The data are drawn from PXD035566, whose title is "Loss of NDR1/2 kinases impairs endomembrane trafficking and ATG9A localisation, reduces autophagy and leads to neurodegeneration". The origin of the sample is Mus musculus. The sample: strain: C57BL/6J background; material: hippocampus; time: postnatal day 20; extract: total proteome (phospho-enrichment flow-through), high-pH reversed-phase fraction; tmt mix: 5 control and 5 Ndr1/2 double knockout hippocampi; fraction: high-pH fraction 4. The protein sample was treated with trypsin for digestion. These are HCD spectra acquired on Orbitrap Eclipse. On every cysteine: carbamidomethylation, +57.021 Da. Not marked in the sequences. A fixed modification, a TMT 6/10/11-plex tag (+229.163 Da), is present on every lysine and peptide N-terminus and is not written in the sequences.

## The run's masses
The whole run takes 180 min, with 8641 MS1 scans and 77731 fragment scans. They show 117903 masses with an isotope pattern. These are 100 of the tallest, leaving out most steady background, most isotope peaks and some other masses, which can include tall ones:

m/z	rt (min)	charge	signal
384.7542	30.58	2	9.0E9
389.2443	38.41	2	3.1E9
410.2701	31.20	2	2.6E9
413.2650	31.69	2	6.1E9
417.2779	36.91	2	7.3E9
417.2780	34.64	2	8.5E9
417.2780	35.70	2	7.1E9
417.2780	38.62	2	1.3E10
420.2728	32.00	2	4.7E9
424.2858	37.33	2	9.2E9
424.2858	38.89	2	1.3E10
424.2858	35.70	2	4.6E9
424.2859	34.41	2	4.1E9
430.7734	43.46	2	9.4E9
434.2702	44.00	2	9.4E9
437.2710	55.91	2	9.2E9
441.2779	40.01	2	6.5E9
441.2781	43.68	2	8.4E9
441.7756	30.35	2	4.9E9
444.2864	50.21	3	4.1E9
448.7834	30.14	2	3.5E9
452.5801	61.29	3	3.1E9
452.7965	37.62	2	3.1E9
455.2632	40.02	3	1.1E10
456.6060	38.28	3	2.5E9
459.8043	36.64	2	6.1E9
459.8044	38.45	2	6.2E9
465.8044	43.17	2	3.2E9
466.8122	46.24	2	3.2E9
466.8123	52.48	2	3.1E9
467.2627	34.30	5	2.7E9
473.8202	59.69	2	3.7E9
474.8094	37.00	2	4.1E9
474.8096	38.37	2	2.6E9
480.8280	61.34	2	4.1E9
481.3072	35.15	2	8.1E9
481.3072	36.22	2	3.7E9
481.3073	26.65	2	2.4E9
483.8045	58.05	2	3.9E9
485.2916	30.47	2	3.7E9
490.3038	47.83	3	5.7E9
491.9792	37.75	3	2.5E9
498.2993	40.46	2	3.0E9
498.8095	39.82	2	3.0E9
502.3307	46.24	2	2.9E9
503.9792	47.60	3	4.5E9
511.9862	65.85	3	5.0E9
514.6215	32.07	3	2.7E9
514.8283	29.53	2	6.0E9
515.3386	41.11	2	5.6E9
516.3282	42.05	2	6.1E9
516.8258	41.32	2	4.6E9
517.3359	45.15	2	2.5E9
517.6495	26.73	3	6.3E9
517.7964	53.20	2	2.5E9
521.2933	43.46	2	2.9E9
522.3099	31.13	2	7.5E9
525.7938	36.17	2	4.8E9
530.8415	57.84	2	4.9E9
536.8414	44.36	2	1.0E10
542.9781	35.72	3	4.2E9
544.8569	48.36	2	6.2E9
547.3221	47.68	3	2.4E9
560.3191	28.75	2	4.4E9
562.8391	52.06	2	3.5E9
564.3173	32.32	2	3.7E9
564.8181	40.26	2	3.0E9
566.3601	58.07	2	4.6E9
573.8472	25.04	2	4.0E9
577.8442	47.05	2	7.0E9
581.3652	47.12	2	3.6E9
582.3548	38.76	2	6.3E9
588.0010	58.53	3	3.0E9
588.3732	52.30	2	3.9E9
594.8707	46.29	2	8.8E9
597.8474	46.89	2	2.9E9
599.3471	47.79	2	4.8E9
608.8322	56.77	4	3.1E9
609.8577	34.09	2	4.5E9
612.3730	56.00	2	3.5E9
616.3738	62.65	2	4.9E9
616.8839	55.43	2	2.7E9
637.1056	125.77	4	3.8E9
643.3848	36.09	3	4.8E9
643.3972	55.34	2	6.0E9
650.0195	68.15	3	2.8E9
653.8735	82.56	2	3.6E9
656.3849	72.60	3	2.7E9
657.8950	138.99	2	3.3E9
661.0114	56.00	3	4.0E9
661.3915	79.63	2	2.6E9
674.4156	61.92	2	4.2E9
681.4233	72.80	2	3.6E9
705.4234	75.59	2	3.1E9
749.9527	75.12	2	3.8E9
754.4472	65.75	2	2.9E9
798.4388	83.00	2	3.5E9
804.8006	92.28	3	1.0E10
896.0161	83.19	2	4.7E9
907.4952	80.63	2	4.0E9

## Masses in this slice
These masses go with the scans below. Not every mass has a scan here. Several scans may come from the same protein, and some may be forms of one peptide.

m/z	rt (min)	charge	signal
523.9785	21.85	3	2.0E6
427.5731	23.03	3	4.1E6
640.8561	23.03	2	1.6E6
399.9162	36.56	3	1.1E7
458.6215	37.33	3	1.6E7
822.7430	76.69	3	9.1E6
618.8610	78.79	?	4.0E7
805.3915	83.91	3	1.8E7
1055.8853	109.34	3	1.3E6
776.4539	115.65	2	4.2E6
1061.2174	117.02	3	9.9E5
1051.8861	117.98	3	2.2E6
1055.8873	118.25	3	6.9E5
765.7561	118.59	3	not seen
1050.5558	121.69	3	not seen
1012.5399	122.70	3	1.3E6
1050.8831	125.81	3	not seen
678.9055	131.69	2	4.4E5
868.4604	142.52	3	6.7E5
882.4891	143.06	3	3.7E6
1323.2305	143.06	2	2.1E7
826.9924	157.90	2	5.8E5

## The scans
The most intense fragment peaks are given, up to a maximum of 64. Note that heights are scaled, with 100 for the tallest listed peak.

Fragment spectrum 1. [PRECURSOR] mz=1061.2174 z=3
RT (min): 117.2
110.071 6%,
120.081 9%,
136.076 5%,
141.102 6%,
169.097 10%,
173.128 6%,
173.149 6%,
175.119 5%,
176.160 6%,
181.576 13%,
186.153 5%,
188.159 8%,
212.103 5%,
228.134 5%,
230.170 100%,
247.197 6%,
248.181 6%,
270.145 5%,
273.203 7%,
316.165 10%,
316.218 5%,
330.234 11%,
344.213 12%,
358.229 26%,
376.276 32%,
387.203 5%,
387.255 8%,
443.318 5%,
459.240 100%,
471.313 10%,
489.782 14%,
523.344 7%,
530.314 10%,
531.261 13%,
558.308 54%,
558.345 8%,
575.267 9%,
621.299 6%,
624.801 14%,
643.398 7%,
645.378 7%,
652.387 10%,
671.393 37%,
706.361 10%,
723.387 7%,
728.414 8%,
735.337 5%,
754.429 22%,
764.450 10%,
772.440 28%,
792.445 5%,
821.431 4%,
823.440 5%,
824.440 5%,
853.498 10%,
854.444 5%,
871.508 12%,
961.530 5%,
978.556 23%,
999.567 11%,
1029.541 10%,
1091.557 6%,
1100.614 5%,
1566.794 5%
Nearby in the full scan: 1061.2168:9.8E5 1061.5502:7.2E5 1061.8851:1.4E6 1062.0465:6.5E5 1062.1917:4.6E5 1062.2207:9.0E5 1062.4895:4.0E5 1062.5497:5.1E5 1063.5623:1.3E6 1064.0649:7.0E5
Peaks accounted for: immonium F at 120.08 | int. PA-CO at 141.10 | int. PA at 169.10 | int. VQ at 228.13 | cleaved tag at 230.17 | int. TPA at 270.15 | int. PAF at 316.17 | a1 at 316.22 | b1 at 344.21 | y1 at 376.28 | int. PAFA at 387.20 | b2 at 459.24 | y5 2+ at 489.78 | a3 at 530.31 | b3 at 558.31 | a4 at 643.40 | b4 at 671.39 | y3-NH3 at 706.36 | y3 at 723.39 | b5-H2O at 754.43 | b5 at 772.44 | b6-H2O at 853.50 | b6 at 871.51 | y5-NH3 at 961.53 | y5 at 978.56 | b7 at 999.57 | b8 at 1100.61 | y11 at 1566.79
Call: NDVITVQTPAFAESVTEGDVRW[Dioxidation]EK
Conf.: 0.90
Protein: Dihydrolipoyllysine-residue succinyltransferase component of 2-oxoglutarate dehydrogenase complex, mitochondrial (Dlst, Q9D2G2)

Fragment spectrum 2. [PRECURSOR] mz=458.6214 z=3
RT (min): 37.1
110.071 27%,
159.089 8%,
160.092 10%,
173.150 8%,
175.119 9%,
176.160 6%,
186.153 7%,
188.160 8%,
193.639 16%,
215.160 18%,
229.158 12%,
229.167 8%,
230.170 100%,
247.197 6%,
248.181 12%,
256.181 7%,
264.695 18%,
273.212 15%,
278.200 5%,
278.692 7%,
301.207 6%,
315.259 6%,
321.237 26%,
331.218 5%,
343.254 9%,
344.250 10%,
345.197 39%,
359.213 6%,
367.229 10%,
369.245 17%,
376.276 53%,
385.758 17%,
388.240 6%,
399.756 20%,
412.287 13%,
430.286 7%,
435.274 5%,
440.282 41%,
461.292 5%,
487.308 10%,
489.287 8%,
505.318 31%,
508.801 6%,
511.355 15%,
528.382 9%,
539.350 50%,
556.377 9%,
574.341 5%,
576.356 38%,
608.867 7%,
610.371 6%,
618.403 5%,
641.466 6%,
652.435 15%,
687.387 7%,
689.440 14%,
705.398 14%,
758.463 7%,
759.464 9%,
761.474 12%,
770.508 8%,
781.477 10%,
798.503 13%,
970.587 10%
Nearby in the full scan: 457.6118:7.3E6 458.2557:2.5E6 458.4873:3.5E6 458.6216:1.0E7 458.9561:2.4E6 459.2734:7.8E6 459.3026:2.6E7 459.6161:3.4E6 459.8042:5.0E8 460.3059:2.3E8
Peaks accounted for: b1 2+ at 193.64 | b2 2+ at 229.16 | cleaved tag at 230.17 | b3 2+ at 278.69 | y1 at 376.28 | b5 2+ at 399.76 | b6 2+ at 435.27 | b2-NH3 at 440.28 | y2-H2O at 487.31 | y2 at 505.32 | a3 at 528.38 | b3-NH3 at 539.35 | b3 at 556.38 | y3 at 576.36 | b4-NH3 at 652.44 | y4-H2O at 687.39 | y4 at 705.40 | a5 at 770.51 | b5-NH3 at 781.48 | b5 at 798.50
Call: RAVIEAEK
Conf.: 0.99
Protein: Erlin-1 (Erlin1, Q91X78)

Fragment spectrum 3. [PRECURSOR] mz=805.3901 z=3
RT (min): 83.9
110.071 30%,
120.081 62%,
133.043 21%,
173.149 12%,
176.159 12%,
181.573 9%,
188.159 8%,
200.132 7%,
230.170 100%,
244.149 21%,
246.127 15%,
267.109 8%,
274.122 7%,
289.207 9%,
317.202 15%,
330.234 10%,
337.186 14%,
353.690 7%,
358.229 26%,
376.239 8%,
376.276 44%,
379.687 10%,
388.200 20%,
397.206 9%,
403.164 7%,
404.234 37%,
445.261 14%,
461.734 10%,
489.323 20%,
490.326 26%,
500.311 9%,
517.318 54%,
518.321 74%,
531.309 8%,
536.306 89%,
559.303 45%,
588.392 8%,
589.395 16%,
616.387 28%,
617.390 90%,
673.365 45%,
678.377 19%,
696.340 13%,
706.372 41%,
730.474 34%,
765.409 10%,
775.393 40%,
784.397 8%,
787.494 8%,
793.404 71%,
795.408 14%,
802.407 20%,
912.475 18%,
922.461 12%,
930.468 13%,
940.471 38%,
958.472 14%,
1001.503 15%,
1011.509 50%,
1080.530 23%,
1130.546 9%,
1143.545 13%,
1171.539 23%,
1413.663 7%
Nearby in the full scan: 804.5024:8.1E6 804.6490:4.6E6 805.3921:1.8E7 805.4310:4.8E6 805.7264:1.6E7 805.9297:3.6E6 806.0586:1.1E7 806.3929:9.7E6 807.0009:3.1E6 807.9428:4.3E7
Peaks accounted for: immonium H at 110.07 | immonium F at 120.08 | immonium C(cam) at 133.04 | cleaved tag at 230.17 | int. CL-CO at 246.13 | int. EH at 267.11 | int. CL at 274.12 | a1 at 330.23 | y3 2+ at 337.19 | b1 at 358.23 | y1 at 376.28 | int. CLE at 403.16 | b2 at 445.26 | a3 at 531.31 | y2 at 536.31 | b3 at 559.30 | y3 at 673.37 | a4 at 678.38 | b4 at 706.37 | a5 at 765.41 | b5-H2O at 775.39 | y4-H2O at 784.40 | b5 at 793.40 | y4 at 802.41 | a6 at 912.48 | b6-H2O at 922.46 | y5 at 930.47 | b6 at 940.47 | y6 at 1001.50 | b7 at 1011.51 | y7 at 1130.55 | a8 at 1143.55 | b8 at 1171.54 | b10 at 1413.66
Call: QSNFSFACLEAQEHCK
Conf.: 0.99
Protein: Malonyl-CoA-acyl carrier protein transacylase, mitochondrial (Mcat, Q8R3F5)

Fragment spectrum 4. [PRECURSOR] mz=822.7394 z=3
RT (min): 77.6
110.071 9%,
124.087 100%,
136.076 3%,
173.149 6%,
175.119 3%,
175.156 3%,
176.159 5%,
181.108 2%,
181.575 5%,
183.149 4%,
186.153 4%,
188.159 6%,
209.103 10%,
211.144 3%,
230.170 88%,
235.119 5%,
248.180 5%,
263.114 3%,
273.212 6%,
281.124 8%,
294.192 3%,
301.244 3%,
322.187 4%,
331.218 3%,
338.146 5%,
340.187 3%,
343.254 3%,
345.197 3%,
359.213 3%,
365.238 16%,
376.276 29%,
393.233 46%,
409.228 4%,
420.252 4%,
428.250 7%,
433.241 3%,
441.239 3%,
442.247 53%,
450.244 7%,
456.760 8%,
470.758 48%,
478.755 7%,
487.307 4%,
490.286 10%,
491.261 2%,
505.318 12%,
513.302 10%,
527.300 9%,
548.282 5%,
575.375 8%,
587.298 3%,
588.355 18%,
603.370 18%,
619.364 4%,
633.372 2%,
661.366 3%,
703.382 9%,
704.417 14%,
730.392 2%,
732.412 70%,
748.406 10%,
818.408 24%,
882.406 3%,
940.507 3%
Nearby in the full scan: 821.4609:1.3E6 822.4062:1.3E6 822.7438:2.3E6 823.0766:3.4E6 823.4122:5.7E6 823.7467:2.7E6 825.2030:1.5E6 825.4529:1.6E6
Peaks accounted for: no ion series assigned
Call: no peptide assigned

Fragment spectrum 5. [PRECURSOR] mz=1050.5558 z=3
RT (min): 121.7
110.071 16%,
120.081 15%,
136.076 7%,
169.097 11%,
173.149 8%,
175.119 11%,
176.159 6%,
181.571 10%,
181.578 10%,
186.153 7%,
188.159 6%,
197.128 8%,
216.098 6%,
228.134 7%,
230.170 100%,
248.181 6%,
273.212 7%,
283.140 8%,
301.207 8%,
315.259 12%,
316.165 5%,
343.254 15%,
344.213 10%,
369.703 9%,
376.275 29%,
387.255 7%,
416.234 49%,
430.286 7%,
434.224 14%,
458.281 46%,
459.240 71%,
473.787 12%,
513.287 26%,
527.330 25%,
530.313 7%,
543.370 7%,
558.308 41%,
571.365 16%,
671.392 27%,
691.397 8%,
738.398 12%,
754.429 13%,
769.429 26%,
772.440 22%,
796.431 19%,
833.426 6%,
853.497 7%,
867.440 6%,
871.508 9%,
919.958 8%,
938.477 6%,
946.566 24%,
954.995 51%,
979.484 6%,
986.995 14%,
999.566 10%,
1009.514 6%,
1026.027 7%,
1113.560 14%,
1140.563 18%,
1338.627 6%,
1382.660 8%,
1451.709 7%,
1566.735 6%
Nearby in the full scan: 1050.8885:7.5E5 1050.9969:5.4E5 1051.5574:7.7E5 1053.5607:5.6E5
Against scan 1, the neutral mass is about 31.98 Da lighter. Shared peaks include scan 1's b1, b2, b3, b4, b5, b6, b7 and y1. Moved by the same mass, divided by the ion's charge: that scan's y3 to 691.40, y5 to 946.57, y5 2+ to 473.79.
Peaks accounted for: immonium F at 120.08 | cleaved tag at 230.17 | int. PAF at 316.17 | b1 at 344.21 | y1 at 376.28 | b2 at 459.24 | y5 2+ at 473.79 | a3 at 530.31 | b3 at 558.31 | b4 at 671.39 | y3 at 691.40 | b5-H2O at 754.43 | b5 at 772.44 | b6-H2O at 853.50 | b6 at 871.51 | y5 at 946.57 | b7 at 999.57
Call: NDVITVQTPAFAESVTEGDVRWEK
Conf.: 0.90
Protein: Dihydrolipoyllysine-residue succinyltransferase component of 2-oxoglutarate dehydrogenase complex, mitochondrial (Dlst, Q9D2G2)

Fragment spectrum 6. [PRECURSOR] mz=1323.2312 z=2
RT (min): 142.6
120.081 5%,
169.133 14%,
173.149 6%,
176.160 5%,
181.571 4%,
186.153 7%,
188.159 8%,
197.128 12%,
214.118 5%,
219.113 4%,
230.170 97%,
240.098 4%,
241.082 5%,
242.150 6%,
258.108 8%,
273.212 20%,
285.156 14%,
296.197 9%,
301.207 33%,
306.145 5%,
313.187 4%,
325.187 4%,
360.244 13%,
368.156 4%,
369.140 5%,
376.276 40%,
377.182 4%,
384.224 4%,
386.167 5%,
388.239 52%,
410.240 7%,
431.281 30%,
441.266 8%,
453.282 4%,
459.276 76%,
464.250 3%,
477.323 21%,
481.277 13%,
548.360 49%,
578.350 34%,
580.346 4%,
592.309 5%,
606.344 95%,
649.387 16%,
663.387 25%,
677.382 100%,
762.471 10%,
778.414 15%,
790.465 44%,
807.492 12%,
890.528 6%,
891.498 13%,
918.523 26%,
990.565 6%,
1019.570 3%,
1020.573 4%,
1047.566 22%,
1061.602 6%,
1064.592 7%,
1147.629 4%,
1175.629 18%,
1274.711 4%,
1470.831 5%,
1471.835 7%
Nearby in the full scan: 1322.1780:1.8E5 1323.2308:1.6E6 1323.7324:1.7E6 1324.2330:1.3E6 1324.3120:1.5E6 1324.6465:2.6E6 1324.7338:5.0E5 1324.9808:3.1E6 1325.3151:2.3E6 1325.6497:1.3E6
Peaks accounted for: immonium F at 120.08 | int. PV-CO at 169.13 | int. PV at 197.13 | int. VN at 214.12 | int. AF at 219.11 | cleaved tag at 230.17 | int. QE-H2O at 240.10 | int. LQ at 242.15 | int. QE at 258.11 | a1 at 273.21 | int. VNA at 285.16 | int. PVV at 296.20 | b1 at 301.21 | int. SAF at 306.15 | int. ALQ at 313.19 | int. QPV at 325.19 | a2 at 360.24 | int. QEQ-H2O at 368.16 | y1 at 376.28 | int. SAFA at 377.18 | int. VVNA at 384.22 | int. QEQ at 386.17 | b2 at 388.24 | int. PVVN at 410.24 | a3 at 431.28 | b3-H2O at 441.27 | b3 at 459.28 | y2 at 477.32 | int. PVVNA at 481.28 | y3 at 548.36 | a4 at 578.35 | int. PVVNAV at 580.35 | b4 at 606.34 | a5 at 649.39 | y4 at 663.39 | b5 at 677.38 | a6 at 762.47 | y5 at 778.41 | b6 at 790.47 | a7 at 890.53 | y6 at 891.50 | b7 at 918.52 | y7 at 990.57 | a8 at 1019.57 | a8 isotope at 1020.57 | b8 at 1047.57 | y8 at 1061.60 | a9 at 1147.63 | b9 at 1175.63 | y10 at 1274.71
Call: ASAFALQEQPVVNAVIDDATK
Conf.: 0.99
Protein: Dihydrolipoyllysine-residue succinyltransferase component of 2-oxoglutarate dehydrogenase complex, mitochondrial (Dlst, Q9D2G2)

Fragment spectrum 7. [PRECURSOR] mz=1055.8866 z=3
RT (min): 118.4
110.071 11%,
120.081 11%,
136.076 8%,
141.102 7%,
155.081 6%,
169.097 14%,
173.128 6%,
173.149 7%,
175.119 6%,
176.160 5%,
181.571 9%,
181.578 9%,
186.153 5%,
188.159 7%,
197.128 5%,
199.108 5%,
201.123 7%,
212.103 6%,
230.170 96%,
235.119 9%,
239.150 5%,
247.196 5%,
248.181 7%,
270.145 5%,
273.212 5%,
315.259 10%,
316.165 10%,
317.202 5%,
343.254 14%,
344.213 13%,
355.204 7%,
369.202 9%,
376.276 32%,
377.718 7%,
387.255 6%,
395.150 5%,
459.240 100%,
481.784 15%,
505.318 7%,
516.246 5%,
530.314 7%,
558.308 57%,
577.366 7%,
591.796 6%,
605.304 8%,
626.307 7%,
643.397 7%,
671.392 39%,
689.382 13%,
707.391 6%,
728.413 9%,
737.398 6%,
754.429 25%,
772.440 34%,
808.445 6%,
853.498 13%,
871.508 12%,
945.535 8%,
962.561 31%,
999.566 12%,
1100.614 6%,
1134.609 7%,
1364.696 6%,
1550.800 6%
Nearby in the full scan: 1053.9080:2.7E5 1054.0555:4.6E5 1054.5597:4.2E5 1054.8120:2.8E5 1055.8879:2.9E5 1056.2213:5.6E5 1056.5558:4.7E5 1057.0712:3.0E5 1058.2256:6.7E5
Relative to scan 5, the neutral mass is about 15.99 Da heavier. Shared peaks include that scan's b1, b2, b3, b4, b5, b6, b7 and y1. Shifted by that mass, divided by the ion's charge: that scan's y3 to 707.39, y5 to 962.56, y5 2+ to 481.78.
Peaks accounted for: immonium F at 120.08 | int. PA-CO at 141.10 | int. PA at 169.10 | int. TV-CO at 173.13 | int. TP at 199.11 | int. TV at 201.12 | cleaved tag at 230.17 | int. TPA at 270.15 | int. PAF at 316.17 | b1 at 344.21 | y1 at 376.28 | b2 at 459.24 | y5 2+ at 481.78 | y2 at 505.32 | int. PAFAE at 516.25 | a3 at 530.31 | b3 at 558.31 | a4 at 643.40 | b4 at 671.39 | y3-H2O at 689.38 | y3 at 707.39 | b5-H2O at 754.43 | b5 at 772.44 | b6-H2O at 853.50 | b6 at 871.51 | y5-NH3 at 945.54 | y5 at 962.56 | b7 at 999.57 | b8 at 1100.61 | y7 at 1134.61 | y9 at 1364.70 | y11 at 1550.80
Call: NDVITVQTPAFAESVTEGDVRW[Oxidation]EK
Conf.: 0.90
Protein: Dihydrolipoyllysine-residue succinyltransferase component of 2-oxoglutarate dehydrogenase complex, mitochondrial (Dlst, Q9D2G2)

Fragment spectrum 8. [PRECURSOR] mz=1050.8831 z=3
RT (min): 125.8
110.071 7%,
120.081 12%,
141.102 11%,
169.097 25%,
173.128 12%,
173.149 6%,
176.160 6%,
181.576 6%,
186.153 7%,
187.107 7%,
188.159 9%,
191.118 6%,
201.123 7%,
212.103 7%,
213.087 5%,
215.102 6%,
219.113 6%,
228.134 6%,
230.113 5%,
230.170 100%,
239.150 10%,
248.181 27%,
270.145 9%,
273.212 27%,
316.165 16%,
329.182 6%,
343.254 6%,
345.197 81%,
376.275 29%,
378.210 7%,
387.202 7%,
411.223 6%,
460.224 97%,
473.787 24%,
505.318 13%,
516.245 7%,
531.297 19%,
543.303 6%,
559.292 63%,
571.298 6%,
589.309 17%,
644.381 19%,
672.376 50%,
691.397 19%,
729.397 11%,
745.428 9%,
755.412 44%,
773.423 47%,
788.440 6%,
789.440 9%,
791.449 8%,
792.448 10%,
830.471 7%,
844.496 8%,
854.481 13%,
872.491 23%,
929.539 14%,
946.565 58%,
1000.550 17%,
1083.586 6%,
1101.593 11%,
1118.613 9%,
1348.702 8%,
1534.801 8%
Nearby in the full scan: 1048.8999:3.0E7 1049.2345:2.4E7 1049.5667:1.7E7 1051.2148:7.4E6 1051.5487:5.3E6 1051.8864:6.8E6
Against scan 5, the neutral mass is about 0.98 Da heavier. Recurring here: that scan's y1, y3, y5 and y5 2+. Shifted by that mass: that scan's b1 to 345.20, b2 to 460.22, b3 to 559.29, b4 to 672.38, b5 to 773.42.
Peaks accounted for: immonium F at 120.08 | int. PA-CO at 141.10 | int. PA at 169.10 | int. TV-CO at 173.13 | int. SV at 187.11 | int. AF-CO at 191.12 | int. TV at 201.12 | int. QT-H2O at 212.10 | int. DV at 215.10 | int. AF at 219.11 | int. VQ at 228.13 | int. QT at 230.11 | cleaved tag at 230.17 | int. TPA at 270.15 | int. PAF at 316.17 | int. TVQ at 329.18 | b1 at 345.20 | y1 at 376.28 | int. PAFA at 387.20 | b2 at 460.22 | y5 2+ at 473.79 | y2 at 505.32 | int. PAFAE at 516.25 | y6 2+ at 531.30 | b3 at 559.29 | int. VRWE at 571.30 | a4 at 644.38 | b4 at 672.38 | y3 at 691.40 | a5 at 745.43 | b5-H2O at 755.41 | b5 at 773.42 | y4-NH3 at 830.47 | a6 at 844.50 | b6-H2O at 854.48 | b6 at 872.49 | y5-NH3 at 929.54 | y5 at 946.57 | b7 at 1000.55 | b8-H2O at 1083.59 | b8 at 1101.59 | y7 at 1118.61 | y9 at 1348.70 | y11 at 1534.80
Call: N[Deamidated]DVITVQTPAFAESVTEGDVRWEK
Conf.: 0.99
Protein: Dihydrolipoyllysine-residue succinyltransferase component of 2-oxoglutarate dehydrogenase complex, mitochondrial (Dlst, Q9D2G2)

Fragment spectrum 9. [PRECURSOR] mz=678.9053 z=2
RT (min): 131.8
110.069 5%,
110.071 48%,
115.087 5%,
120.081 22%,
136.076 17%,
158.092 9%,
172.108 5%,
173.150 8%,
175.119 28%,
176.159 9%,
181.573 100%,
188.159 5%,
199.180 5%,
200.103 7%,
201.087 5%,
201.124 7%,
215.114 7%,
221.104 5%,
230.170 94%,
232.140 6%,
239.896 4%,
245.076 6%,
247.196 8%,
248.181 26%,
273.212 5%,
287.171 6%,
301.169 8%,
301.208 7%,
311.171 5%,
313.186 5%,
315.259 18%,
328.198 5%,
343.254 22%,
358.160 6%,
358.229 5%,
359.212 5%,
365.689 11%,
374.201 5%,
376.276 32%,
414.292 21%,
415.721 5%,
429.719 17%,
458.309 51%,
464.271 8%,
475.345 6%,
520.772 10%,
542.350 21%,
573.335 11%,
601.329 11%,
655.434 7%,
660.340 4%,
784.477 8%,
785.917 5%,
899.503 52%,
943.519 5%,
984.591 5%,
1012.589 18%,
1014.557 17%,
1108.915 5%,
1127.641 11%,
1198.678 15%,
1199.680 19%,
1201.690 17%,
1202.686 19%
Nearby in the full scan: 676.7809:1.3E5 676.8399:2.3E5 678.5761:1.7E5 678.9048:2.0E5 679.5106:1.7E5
Peaks accounted for: y1-NH3 at 158.09 | y1 at 175.12 | y2-NH3 at 215.11 | cleaved tag at 230.17 | y2 at 232.14 | y5 2+ at 287.17 | int. AQL at 313.19 | a1 at 315.26 | y3-NH3 at 328.20 | b1 at 343.25 | int. LED at 358.16 | b2 at 414.29 | y4 at 458.31 | b3 at 542.35 | y5 at 573.34 | b4 at 655.43 | b5 at 784.48 | b6 at 899.50 | y8 at 943.52 | a7 at 984.59 | b7 at 1012.59 | y9 at 1014.56
Call: LAQLEDLIGR
Conf.: 0.99
Protein: Transient receptor potential cation channel subfamily M member 3 (Trpm3, J9SQF3)

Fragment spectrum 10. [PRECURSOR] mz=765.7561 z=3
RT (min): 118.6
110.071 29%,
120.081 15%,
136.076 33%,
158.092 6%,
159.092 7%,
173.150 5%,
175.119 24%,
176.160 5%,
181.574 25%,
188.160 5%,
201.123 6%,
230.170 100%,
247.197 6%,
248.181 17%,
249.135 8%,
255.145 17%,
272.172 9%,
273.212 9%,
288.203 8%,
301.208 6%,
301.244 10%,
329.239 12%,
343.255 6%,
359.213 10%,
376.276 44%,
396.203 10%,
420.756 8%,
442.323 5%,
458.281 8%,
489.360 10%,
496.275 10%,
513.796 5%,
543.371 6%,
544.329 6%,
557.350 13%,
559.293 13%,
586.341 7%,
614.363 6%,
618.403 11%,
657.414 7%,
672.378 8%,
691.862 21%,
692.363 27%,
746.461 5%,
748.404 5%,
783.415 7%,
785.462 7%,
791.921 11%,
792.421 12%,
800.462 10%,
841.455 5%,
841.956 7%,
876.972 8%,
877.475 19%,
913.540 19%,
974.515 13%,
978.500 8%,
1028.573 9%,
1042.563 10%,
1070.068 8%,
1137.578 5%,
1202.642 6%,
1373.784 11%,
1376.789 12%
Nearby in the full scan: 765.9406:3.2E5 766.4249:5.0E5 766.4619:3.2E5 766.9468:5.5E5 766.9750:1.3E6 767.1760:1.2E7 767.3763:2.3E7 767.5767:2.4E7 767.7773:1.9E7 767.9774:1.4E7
Peaks accounted for: immonium Y at 136.08 | y1-NH3 at 158.09 | y1 at 175.12 | cleaved tag at 230.17 | y2-NH3 at 255.15 | y2 at 272.17 | b1 at 359.21 | b2 at 458.28 | b6 2+ at 496.28 | b3 at 557.35 | y6 at 614.36 | b9 2+ at 691.86 | b9 2+ isotope at 692.36 | b10 2+ at 748.40 | b11 2+ at 791.92 | b11 2+ isotope at 792.42 | y8 at 800.46 | b12 2+ at 841.46 | b12 2+ isotope at 841.96 | b13 2+ at 876.97 | y9 at 913.54 | b6-NH3 at 974.52 | y10 at 1028.57 | b7-NH3 at 1137.58
Call: EVVYRDYIDISVAVATPR
Conf.: 0.99
Protein: Dihydrolipoyllysine-residue succinyltransferase component of 2-oxoglutarate dehydrogenase complex, mitochondrial (Dlst, Q9D2G2)

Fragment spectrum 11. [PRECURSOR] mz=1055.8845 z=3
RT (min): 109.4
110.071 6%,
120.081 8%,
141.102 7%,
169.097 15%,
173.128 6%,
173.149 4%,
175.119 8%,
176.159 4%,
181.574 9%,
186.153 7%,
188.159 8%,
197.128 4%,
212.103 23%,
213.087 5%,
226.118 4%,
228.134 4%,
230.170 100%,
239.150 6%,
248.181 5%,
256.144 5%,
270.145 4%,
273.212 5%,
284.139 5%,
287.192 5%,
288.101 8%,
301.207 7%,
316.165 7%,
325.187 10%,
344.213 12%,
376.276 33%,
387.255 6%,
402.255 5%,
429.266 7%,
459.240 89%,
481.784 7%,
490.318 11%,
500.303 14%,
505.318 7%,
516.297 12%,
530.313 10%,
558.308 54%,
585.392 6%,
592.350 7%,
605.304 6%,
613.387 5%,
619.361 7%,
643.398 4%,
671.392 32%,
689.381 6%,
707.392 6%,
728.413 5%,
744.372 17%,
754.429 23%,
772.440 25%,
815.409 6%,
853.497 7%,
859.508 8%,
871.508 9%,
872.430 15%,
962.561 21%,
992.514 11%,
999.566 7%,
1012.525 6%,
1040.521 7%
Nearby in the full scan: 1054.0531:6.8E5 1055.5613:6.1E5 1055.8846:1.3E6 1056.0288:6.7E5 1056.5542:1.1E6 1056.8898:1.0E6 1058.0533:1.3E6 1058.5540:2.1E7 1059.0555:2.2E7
Peaks accounted for: immonium F at 120.08 | int. PA-CO at 141.10 | int. PA at 169.10 | int. VQ at 228.13 | cleaved tag at 230.17 | int. TPA at 270.15 | int. PAF at 316.17 | b1 at 344.21 | y1 at 376.28 | b2 at 459.24 | y5 2+ at 481.78 | y2 at 505.32 | a3 at 530.31 | b3 at 558.31 | a4 at 643.40 | b4 at 671.39 | y3-H2O at 689.38 | y3 at 707.39 | b5-H2O at 754.43 | b5 at 772.44 | b6-H2O at 853.50 | b6 at 871.51 | y5 at 962.56 | b7 at 999.57
Call: NDVITVQTPAFAESVTEGDVRW[Oxidation]EK
Conf.: 0.40
Protein: Dihydrolipoyllysine-residue succinyltransferase component of 2-oxoglutarate dehydrogenase complex, mitochondrial (Dlst, Q9D2G2), if the peptide is right

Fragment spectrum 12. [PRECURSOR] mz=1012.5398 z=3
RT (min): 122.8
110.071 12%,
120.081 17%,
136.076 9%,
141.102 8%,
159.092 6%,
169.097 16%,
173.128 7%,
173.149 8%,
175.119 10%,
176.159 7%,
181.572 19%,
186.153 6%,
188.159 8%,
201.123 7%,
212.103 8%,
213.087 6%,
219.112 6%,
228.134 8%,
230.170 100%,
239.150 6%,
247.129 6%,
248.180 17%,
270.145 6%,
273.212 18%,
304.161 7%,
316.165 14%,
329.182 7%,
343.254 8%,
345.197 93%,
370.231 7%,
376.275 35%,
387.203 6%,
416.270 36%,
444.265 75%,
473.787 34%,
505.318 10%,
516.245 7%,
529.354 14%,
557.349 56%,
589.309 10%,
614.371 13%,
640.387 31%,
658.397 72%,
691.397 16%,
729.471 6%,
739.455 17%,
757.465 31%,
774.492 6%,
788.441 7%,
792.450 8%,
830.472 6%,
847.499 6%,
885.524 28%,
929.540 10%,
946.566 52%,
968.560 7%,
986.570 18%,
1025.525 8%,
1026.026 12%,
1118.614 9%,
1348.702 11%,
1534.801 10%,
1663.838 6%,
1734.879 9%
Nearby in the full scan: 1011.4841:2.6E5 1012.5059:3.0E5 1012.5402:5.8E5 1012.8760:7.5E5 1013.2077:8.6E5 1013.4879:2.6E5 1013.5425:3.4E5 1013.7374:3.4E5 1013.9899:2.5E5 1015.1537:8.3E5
Compared with scan 5, the neutral mass is about 114.05 Da lighter. The peaks in common include scan 5's y1, y3, y5 and y5 2+. Shifted by that mass: scan 5's b2 to 345.20 (b1 here), b3 to 444.27 (b2 here), b4 to 557.35 (b3 here), b5 to 658.40 (b4 here), b6 to 757.47 (b5 here).
Peaks accounted for: immonium F at 120.08 | int. PA-CO at 141.10 | immonium W at 159.09 | int. PA at 169.10 | int. TV-CO at 173.13 | int. TV at 201.12 | int. AF at 219.11 | int. VQ at 228.13 | cleaved tag at 230.17 | int. TPA at 270.15 | int. PAF at 316.17 | int. TVQ at 329.18 | b1 at 345.20 | y1 at 376.28 | int. PAFA at 387.20 | a2 at 416.27 | b2 at 444.27 | y5 2+ at 473.79 | y2 at 505.32 | int. PAFAE at 516.25 | a3 at 529.35 | b3 at 557.35 | b4-H2O at 640.39 | b4 at 658.40 | y3 at 691.40 | a5 at 729.47 | b5-H2O at 739.46 | b5 at 757.47 | y4-NH3 at 830.47 | y4 at 847.50 | b6 at 885.52 | y5-NH3 at 929.54 | y5 at 946.57 | b7-H2O at 968.56 | b7 at 986.57 | y16 2+ at 1025.53 | y16 2+ isotope at 1026.03 | y7 at 1118.61 | y9 at 1348.70 | y11 at 1534.80 | y12 at 1663.84 | y13 at 1734.88
Call: DVITVQTPAFAESVTEGDVRWEK
Conf.: 0.99
Protein: Dihydrolipoyllysine-residue succinyltransferase component of 2-oxoglutarate dehydrogenase complex, mitochondrial (Dlst, Q9D2G2)

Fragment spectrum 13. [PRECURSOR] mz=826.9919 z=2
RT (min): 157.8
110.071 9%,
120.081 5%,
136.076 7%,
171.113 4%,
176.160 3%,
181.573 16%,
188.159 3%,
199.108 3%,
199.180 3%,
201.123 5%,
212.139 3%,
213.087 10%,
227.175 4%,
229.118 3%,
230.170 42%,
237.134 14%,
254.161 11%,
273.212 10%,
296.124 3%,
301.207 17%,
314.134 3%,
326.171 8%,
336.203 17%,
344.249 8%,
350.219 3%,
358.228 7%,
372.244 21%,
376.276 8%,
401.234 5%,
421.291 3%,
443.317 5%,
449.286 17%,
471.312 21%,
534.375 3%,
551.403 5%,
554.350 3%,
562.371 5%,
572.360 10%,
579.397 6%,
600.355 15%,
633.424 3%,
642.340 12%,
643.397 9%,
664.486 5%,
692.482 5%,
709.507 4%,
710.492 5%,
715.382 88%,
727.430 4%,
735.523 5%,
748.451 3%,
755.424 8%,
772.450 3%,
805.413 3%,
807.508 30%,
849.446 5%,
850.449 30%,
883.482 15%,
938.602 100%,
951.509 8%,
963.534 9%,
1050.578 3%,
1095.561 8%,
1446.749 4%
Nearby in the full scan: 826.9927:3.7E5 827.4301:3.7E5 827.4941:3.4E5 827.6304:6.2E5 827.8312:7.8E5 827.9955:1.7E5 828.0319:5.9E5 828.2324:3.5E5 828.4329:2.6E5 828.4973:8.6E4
Peaks accounted for: int. AV at 171.11 | int. LL-CO at 199.18 | int. DP at 213.09 | int. LL at 227.18 | y2-H2O at 229.12 | cleaved tag at 230.17 | int. PR at 254.16 | a1 at 273.21 | b1 at 301.21 | a2 at 344.25 | b2 at 372.24 | a3 at 443.32 | b3 at 471.31 | a4 at 572.36 | int. PRVLL at 579.40 | b4 at 600.36 | int. PRVLLL at 692.48 | b5 at 715.38 | y8 at 938.60 | b7-NH3 at 951.51 | b8-NH3 at 1050.58
Call: AAVEDPRVLLLDL
Conf.: 0.90
Protein: Dihydrolipoyllysine-residue succinyltransferase component of 2-oxoglutarate dehydrogenase complex, mitochondrial (Dlst, Q9D2G2)

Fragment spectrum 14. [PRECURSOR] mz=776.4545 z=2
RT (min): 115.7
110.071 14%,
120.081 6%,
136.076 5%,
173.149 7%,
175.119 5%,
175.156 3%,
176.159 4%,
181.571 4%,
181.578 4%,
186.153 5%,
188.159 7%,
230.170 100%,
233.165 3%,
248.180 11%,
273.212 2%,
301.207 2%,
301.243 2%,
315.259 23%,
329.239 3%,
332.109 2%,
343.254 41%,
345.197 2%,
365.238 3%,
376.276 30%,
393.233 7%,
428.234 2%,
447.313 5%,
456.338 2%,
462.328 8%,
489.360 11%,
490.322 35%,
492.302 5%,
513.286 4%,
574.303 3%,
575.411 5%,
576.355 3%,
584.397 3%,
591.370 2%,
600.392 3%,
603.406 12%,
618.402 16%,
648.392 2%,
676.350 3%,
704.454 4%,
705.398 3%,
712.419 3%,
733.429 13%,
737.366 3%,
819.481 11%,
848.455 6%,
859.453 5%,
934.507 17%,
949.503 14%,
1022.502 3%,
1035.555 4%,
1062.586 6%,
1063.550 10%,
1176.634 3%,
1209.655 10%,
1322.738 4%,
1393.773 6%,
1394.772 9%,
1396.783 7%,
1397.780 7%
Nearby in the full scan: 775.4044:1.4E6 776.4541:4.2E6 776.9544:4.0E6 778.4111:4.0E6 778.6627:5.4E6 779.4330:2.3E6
Peaks accounted for: immonium F at 120.08 | cleaved tag at 230.17 | a1 at 315.26 | int. TDD at 332.11 | b1 at 343.25 | y1 at 376.28 | a2 at 462.33 | y2 at 489.36 | b2 at 490.32 | a3 at 575.41 | y3-H2O at 600.39 | b3 at 603.41 | y3 at 618.40 | b4 at 704.45 | y4 at 733.43 | b5 at 819.48 | y5 at 848.46 | b6 at 934.51 | y6 at 949.50 | a7 at 1035.56 | y7 at 1062.59 | b7 at 1063.55 | b8 at 1176.63 | y8 at 1209.66
Call: LFITDDELK
Conf.: 0.99
Protein: Transient receptor potential cation channel subfamily M member 3 (Trpm3, J9SQF3)

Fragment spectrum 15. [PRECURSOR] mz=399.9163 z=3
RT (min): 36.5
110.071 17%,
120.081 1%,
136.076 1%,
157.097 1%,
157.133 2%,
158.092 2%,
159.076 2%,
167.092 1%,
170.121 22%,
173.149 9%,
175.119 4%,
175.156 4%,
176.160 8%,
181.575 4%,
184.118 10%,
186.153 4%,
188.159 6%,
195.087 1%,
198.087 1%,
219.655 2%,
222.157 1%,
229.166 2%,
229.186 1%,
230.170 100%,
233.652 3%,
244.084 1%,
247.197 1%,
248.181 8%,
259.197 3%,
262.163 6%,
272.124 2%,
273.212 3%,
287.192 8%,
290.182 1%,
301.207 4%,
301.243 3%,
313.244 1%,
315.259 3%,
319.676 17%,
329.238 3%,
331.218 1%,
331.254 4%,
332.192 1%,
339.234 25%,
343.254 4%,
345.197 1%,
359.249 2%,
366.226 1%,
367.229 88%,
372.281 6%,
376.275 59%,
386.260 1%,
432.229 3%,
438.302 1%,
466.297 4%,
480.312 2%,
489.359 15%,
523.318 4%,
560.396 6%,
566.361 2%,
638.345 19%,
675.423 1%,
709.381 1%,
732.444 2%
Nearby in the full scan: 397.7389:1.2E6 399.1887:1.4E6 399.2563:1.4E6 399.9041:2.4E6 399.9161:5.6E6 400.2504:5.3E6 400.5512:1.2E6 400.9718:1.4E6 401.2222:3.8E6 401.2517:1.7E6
Peaks accounted for: immonium H at 110.07 | int. VG at 157.10 | b1 2+ at 184.12 | cleaved tag at 230.17 | b2 2+ at 233.65 | b3 2+ at 262.16 | int. VGD at 272.12 | b4 2+ at 319.68 | a1 at 339.23 | y1-NH3 at 359.25 | b1 at 367.23 | y1 at 376.28 | a2 at 438.30 | b2 at 466.30 | y2 at 489.36 | b3 at 523.32 | y3 at 560.40 | b4 at 638.35 | y4 at 675.42 | b5 at 709.38 | y5 at 732.44
Call: HVGDALK
Conf.: 0.99
Protein: Transient receptor potential cation channel subfamily M member 3 (Trpm3, J9SQF3) (or a close relative)

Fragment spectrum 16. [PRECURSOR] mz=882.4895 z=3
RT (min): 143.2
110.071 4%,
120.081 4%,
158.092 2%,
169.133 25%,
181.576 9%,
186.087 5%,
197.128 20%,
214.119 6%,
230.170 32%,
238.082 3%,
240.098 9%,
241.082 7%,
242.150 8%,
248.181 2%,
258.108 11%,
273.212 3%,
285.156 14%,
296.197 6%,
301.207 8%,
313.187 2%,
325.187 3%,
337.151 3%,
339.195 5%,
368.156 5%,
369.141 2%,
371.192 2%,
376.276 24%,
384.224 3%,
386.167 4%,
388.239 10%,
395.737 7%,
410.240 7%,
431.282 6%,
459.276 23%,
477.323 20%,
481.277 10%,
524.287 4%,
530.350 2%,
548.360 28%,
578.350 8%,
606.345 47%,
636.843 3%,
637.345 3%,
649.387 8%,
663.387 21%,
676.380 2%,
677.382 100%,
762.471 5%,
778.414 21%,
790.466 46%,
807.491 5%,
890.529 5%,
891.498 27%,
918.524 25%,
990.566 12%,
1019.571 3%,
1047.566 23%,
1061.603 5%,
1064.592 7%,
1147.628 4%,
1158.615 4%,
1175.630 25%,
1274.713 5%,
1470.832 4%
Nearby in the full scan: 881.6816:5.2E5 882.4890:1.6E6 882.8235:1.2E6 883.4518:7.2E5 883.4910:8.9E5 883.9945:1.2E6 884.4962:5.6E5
The same neutral mass as scan 6, at another charge. Shared peaks include that scan's y2, y3, y4, y5, y6, y7, y8 and y10.
Peaks accounted for: immonium F at 120.08 | int. NA-CO at 158.09 | int. PV-CO at 169.13 | int. NA at 186.09 | int. PV at 197.13 | int. VN at 214.12 | cleaved tag at 230.17 | int. QE-H2O at 240.10 | int. LQ at 242.15 | int. QE at 258.11 | a1 at 273.21 | int. VNA at 285.16 | int. PVV at 296.20 | b1 at 301.21 | int. ALQ at 313.19 | int. QPV at 325.19 | int. QEQ-H2O at 368.16 | int. LQE at 371.19 | y1 at 376.28 | int. VVNA at 384.22 | int. QEQ at 386.17 | b2 at 388.24 | int. PVVN at 410.24 | a3 at 431.28 | b3 at 459.28 | y2 at 477.32 | int. PVVNA at 481.28 | y3-H2O at 530.35 | y3 at 548.36 | a4 at 578.35 | b4 at 606.35 | a5 at 649.39 | y4 at 663.39 | b5 at 677.38 | a6 at 762.47 | y5 at 778.41 | b6 at 790.47 | a7 at 890.53 | y6 at 891.50 | b7 at 918.52 | y7 at 990.57 | a8 at 1019.57 | b8 at 1047.57 | y8 at 1061.60 | a9 at 1147.63 | b9 at 1175.63 | y10 at 1274.71
Call: ASAFALQEQPVVNAVIDDATK
Conf.: 0.99
Protein: Dihydrolipoyllysine-residue succinyltransferase component of 2-oxoglutarate dehydrogenase complex, mitochondrial (Dlst, Q9D2G2)

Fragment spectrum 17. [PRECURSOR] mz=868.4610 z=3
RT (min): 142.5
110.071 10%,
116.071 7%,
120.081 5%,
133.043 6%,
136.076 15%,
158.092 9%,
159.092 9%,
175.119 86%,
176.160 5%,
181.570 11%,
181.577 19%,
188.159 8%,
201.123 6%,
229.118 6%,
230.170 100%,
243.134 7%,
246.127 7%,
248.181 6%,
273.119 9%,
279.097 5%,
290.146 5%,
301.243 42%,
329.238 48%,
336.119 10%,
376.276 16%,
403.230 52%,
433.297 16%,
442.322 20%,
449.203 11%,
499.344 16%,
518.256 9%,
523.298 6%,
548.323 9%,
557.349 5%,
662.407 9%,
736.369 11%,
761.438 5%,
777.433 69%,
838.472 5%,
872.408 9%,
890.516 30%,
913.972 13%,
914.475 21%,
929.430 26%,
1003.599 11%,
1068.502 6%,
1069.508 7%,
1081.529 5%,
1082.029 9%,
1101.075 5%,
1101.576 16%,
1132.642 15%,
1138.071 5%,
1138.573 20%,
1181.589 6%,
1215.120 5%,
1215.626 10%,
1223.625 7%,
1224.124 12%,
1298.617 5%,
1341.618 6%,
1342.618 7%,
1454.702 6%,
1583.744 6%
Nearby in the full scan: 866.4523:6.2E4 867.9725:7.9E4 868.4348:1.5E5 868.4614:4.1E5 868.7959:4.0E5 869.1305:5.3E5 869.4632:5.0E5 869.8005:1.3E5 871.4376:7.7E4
Peaks accounted for: immonium C(cam) at 133.04 | immonium Y at 136.08 | y1-NH3 at 158.09 | y1 at 175.12 | int. DL-CO at 201.12 | int. DL at 229.12 | cleaved tag at 230.17 | int. LE at 243.13 | y2-NH3 at 273.12 | int. YD at 279.10 | y2 at 290.15 | a1 at 301.24 | b1 at 329.24 | int. GYD at 336.12 | y3 at 403.23 | b2 at 442.32 | int. LGYD at 449.20 | b3 at 499.34 | y4 at 518.26 | b4 at 662.41 | y12 2+ at 736.37 | b5 at 777.43 | y7 at 872.41 | b6 at 890.52 | y15 2+ at 913.97 | y15 2+ isotope at 914.48 | y8 at 929.43 | b7 at 1003.60 | y9-NH3 at 1068.50 | y9-NH3 isotope at 1069.51 | y18 2+ at 1081.53 | y18 2+ isotope at 1082.03 | b17 2+ at 1101.08 | b8 at 1132.64 | y19 2+ at 1138.07 | y10-NH3 at 1181.59 | b19 2+ at 1215.12 | b19 2+ isotope at 1215.63 | y11-NH3 at 1341.62 | y11-NH3 isotope at 1342.62 | y12-NH3 at 1454.70 | y13-NH3 at 1583.74
Call: VLGYDLLELCLRGPQEDLDR
Conf.: 0.99
Protein: Malonyl-CoA-acyl carrier protein transacylase, mitochondrial (Mcat, Q8R3F5)

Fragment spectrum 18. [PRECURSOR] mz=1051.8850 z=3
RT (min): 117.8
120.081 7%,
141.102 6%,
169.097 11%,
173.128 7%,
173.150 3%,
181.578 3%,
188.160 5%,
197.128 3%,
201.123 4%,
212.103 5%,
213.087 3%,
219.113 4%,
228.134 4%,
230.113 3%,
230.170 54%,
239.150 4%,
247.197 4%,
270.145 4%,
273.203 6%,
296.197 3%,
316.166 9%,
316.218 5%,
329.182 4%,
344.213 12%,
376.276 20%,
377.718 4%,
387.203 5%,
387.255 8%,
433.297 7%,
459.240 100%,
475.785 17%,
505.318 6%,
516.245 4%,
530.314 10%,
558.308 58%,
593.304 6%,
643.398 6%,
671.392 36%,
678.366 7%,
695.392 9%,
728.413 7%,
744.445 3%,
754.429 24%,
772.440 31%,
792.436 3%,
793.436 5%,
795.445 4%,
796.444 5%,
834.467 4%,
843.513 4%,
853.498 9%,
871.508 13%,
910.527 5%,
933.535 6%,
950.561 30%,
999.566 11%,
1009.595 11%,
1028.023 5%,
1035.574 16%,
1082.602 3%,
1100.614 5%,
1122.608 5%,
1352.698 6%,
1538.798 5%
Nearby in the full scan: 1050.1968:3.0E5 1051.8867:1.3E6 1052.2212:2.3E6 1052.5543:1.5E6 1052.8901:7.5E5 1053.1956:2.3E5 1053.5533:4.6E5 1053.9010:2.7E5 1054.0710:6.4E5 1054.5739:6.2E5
Against scan 5, this peptide measures about 3.99 Da heavier. Shared peaks include scan 5's b1, b2, b3, b4, b5, b6, b7 and y1. Shifted by that mass, divided by the ion's charge: that scan's y3 to 695.39, y5 to 950.56, y5 2+ to 475.79.
Peaks accounted for: immonium F at 120.08 | int. PA-CO at 141.10 | int. PA at 169.10 | int. TV-CO at 173.13 | int. TV at 201.12 | int. QT-H2O at 212.10 | int. AF at 219.11 | int. VQ at 228.13 | int. QT at 230.11 | cleaved tag at 230.17 | int. TPA at 270.15 | int. PAF at 316.17 | a1 at 316.22 | int. TVQ at 329.18 | b1 at 344.21 | y1 at 376.28 | int. PAFA at 387.20 | b2 at 459.24 | y5 2+ at 475.79 | y2 at 505.32 | int. PAFAE at 516.25 | a3 at 530.31 | b3 at 558.31 | a4 at 643.40 | b4 at 671.39 | y3-NH3 at 678.37 | y3 at 695.39 | a5 at 744.45 | b5-H2O at 754.43 | b5 at 772.44 | y4-NH3 at 834.47 | a6 at 843.51 | b6-H2O at 853.50 | b6 at 871.51 | y5-NH3 at 933.54 | y5 at 950.56 | b7 at 999.57 | b8-H2O at 1082.60 | b8 at 1100.61 | y7 at 1122.61 | y9 at 1352.70 | y11 at 1538.80
Call: NDVITVQTPAFAESVTEGDVRW[Trp->Kynurenin]EK
Conf.: 0.90
Protein: Dihydrolipoyllysine-residue succinyltransferase component of 2-oxoglutarate dehydrogenase complex, mitochondrial (Dlst, Q9D2G2)

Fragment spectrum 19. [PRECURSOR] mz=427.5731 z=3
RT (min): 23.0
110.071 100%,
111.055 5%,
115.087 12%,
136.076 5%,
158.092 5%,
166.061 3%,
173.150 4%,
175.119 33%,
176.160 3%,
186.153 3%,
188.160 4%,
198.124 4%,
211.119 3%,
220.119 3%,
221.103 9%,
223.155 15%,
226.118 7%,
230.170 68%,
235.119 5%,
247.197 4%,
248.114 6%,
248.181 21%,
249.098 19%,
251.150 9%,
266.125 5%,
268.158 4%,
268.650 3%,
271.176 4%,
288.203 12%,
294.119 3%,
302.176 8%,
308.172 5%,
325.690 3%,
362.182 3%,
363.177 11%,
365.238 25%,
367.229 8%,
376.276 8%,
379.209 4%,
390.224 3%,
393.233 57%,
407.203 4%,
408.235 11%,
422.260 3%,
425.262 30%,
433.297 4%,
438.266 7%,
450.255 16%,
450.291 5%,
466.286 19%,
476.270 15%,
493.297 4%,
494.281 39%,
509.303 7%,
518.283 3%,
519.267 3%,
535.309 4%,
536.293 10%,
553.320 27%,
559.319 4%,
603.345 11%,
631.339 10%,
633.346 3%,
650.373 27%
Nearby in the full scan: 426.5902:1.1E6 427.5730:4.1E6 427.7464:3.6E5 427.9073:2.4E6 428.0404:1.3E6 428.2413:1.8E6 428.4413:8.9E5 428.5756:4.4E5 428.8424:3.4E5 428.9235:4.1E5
Peaks accounted for: immonium H at 110.07 | immonium Y at 136.08 | y1-NH3 at 158.09 | y1 at 175.12 | int. PQ-CO at 198.12 | int. HI-CO at 223.16 | int. PQ at 226.12 | cleaved tag at 230.17 | int. HP at 235.12 | int. HI at 251.15 | int. QH at 266.13 | y4-NH3 2+ at 268.65 | y2-NH3 at 271.18 | y2 at 288.20 | y5 2+ at 325.69 | int. HPQ at 363.18 | a1 at 365.24 | int. QHI at 379.21 | b1 at 393.23 | y3-NH3 at 408.24 | y3 at 425.26 | a2 at 466.29 | b2-H2O at 476.27 | b2 at 494.28 | y4-H2O at 535.31 | y4-NH3 at 536.29 | y4 at 553.32 | a3 at 603.35 | b3 at 631.34 | y5-NH3 at 633.35 | y5 at 650.37
Call: YTHPQHIR
Conf.: 0.99
Protein: Malonyl-CoA-acyl carrier protein transacylase, mitochondrial (Mcat, Q8R3F5)

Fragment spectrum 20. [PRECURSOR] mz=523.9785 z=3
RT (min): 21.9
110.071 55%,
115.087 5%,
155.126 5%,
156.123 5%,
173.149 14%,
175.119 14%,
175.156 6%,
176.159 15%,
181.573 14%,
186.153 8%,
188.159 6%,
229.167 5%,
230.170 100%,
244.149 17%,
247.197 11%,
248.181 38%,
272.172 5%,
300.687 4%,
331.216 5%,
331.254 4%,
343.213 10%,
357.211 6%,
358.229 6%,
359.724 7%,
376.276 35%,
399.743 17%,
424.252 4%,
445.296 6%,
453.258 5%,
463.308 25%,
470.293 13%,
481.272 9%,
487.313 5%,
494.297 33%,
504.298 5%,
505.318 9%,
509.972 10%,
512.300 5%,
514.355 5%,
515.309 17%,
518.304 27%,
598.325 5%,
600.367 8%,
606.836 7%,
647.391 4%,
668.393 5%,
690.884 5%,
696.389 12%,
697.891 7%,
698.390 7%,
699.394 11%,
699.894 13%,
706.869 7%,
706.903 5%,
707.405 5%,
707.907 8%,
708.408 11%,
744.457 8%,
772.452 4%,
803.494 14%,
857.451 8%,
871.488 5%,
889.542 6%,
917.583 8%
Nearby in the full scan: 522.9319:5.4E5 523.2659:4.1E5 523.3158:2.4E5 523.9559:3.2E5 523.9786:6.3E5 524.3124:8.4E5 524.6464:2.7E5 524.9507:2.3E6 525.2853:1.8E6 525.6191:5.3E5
Peaks accounted for: immonium H at 110.07 | cleaved tag at 230.17 | y3 2+ at 331.22 | y1 at 376.28 | y4 2+ at 399.74 | y2-H2O at 487.31 | y2 at 505.32 | precursor-NH3 3+ at 518.30 | a5 at 744.46 | b5 at 772.45
Call: GLRSEHREK
Conf.: 0.95
Protein: Dihydrolipoyllysine-residue succinyltransferase component of 2-oxoglutarate dehydrogenase complex, mitochondrial (Dlst, Q9D2G2)

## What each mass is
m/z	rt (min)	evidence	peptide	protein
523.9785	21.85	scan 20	GLRSEHREK	Dlst
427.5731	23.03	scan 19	YTHPQHIR	Mcat
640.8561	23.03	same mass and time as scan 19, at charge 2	YTHPQHIR	Mcat
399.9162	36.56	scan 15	HVGDALK	Trpm3 (or a close relative)
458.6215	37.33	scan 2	RAVIEAEK	Erlin1
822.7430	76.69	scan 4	no label	-
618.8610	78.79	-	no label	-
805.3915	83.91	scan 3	QSNFSFACLEAQEHCK	Mcat
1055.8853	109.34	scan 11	NDVITVQTPAFAESVTEGDVRW[Oxidation]EK (only a guess)	Dlst, if the peptide is right
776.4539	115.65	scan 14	LFITDDELK	Trpm3
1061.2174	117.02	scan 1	NDVITVQTPAFAESVTEGDVRW[Dioxidation]EK	Dlst
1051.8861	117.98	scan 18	NDVITVQTPAFAESVTEGDVRW[Trp->Kynurenin]EK	Dlst
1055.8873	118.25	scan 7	NDVITVQTPAFAESVTEGDVRW[Oxidation]EK	Dlst
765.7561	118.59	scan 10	EVVYRDYIDISVAVATPR	Dlst
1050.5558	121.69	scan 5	NDVITVQTPAFAESVTEGDVRWEK	Dlst
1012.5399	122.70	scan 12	DVITVQTPAFAESVTEGDVRWEK	Dlst
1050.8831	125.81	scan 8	N[Deamidated]DVITVQTPAFAESVTEGDVRWEK	Dlst
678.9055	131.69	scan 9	LAQLEDLIGR	Trpm3
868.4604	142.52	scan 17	VLGYDLLELCLRGPQEDLDR	Mcat
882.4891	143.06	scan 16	ASAFALQEQPVVNAVIDDATK	Dlst
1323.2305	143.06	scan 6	ASAFALQEQPVVNAVIDDATK	Dlst
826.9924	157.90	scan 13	AAVEDPRVLLLDL	Dlst

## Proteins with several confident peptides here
- Scans 1, 5, 6, 7, 8, 10, 12, 13, 16, 18 and 20: 6 peptides of Dihydrolipoyllysine-residue succinyltransferase component of 2-oxoglutarate dehydrogenase complex, mitochondrial (Dlst, Q9D2G2). These scans cover residues 69-92, 219-227, 288-326 and 442-454 of its 454 residues. Scan 11 may belong here too.
- Scans 3, 17 and 19: 3 peptides of Malonyl-CoA-acyl carrier protein transacylase, mitochondrial (Mcat, Q8R3F5). These scans cover residues 95-114, 199-214 and 304-311 of its 381 residues.
- Scans 9, 14 and 15: 3 peptides of Transient receptor potential cation channel subfamily M member 3 (Trpm3, J9SQF3). These scans cover residues 230-236, 1206-1214 and 1278-1287 of its 1732 residues. 1 of the peptides could also come from a close relative.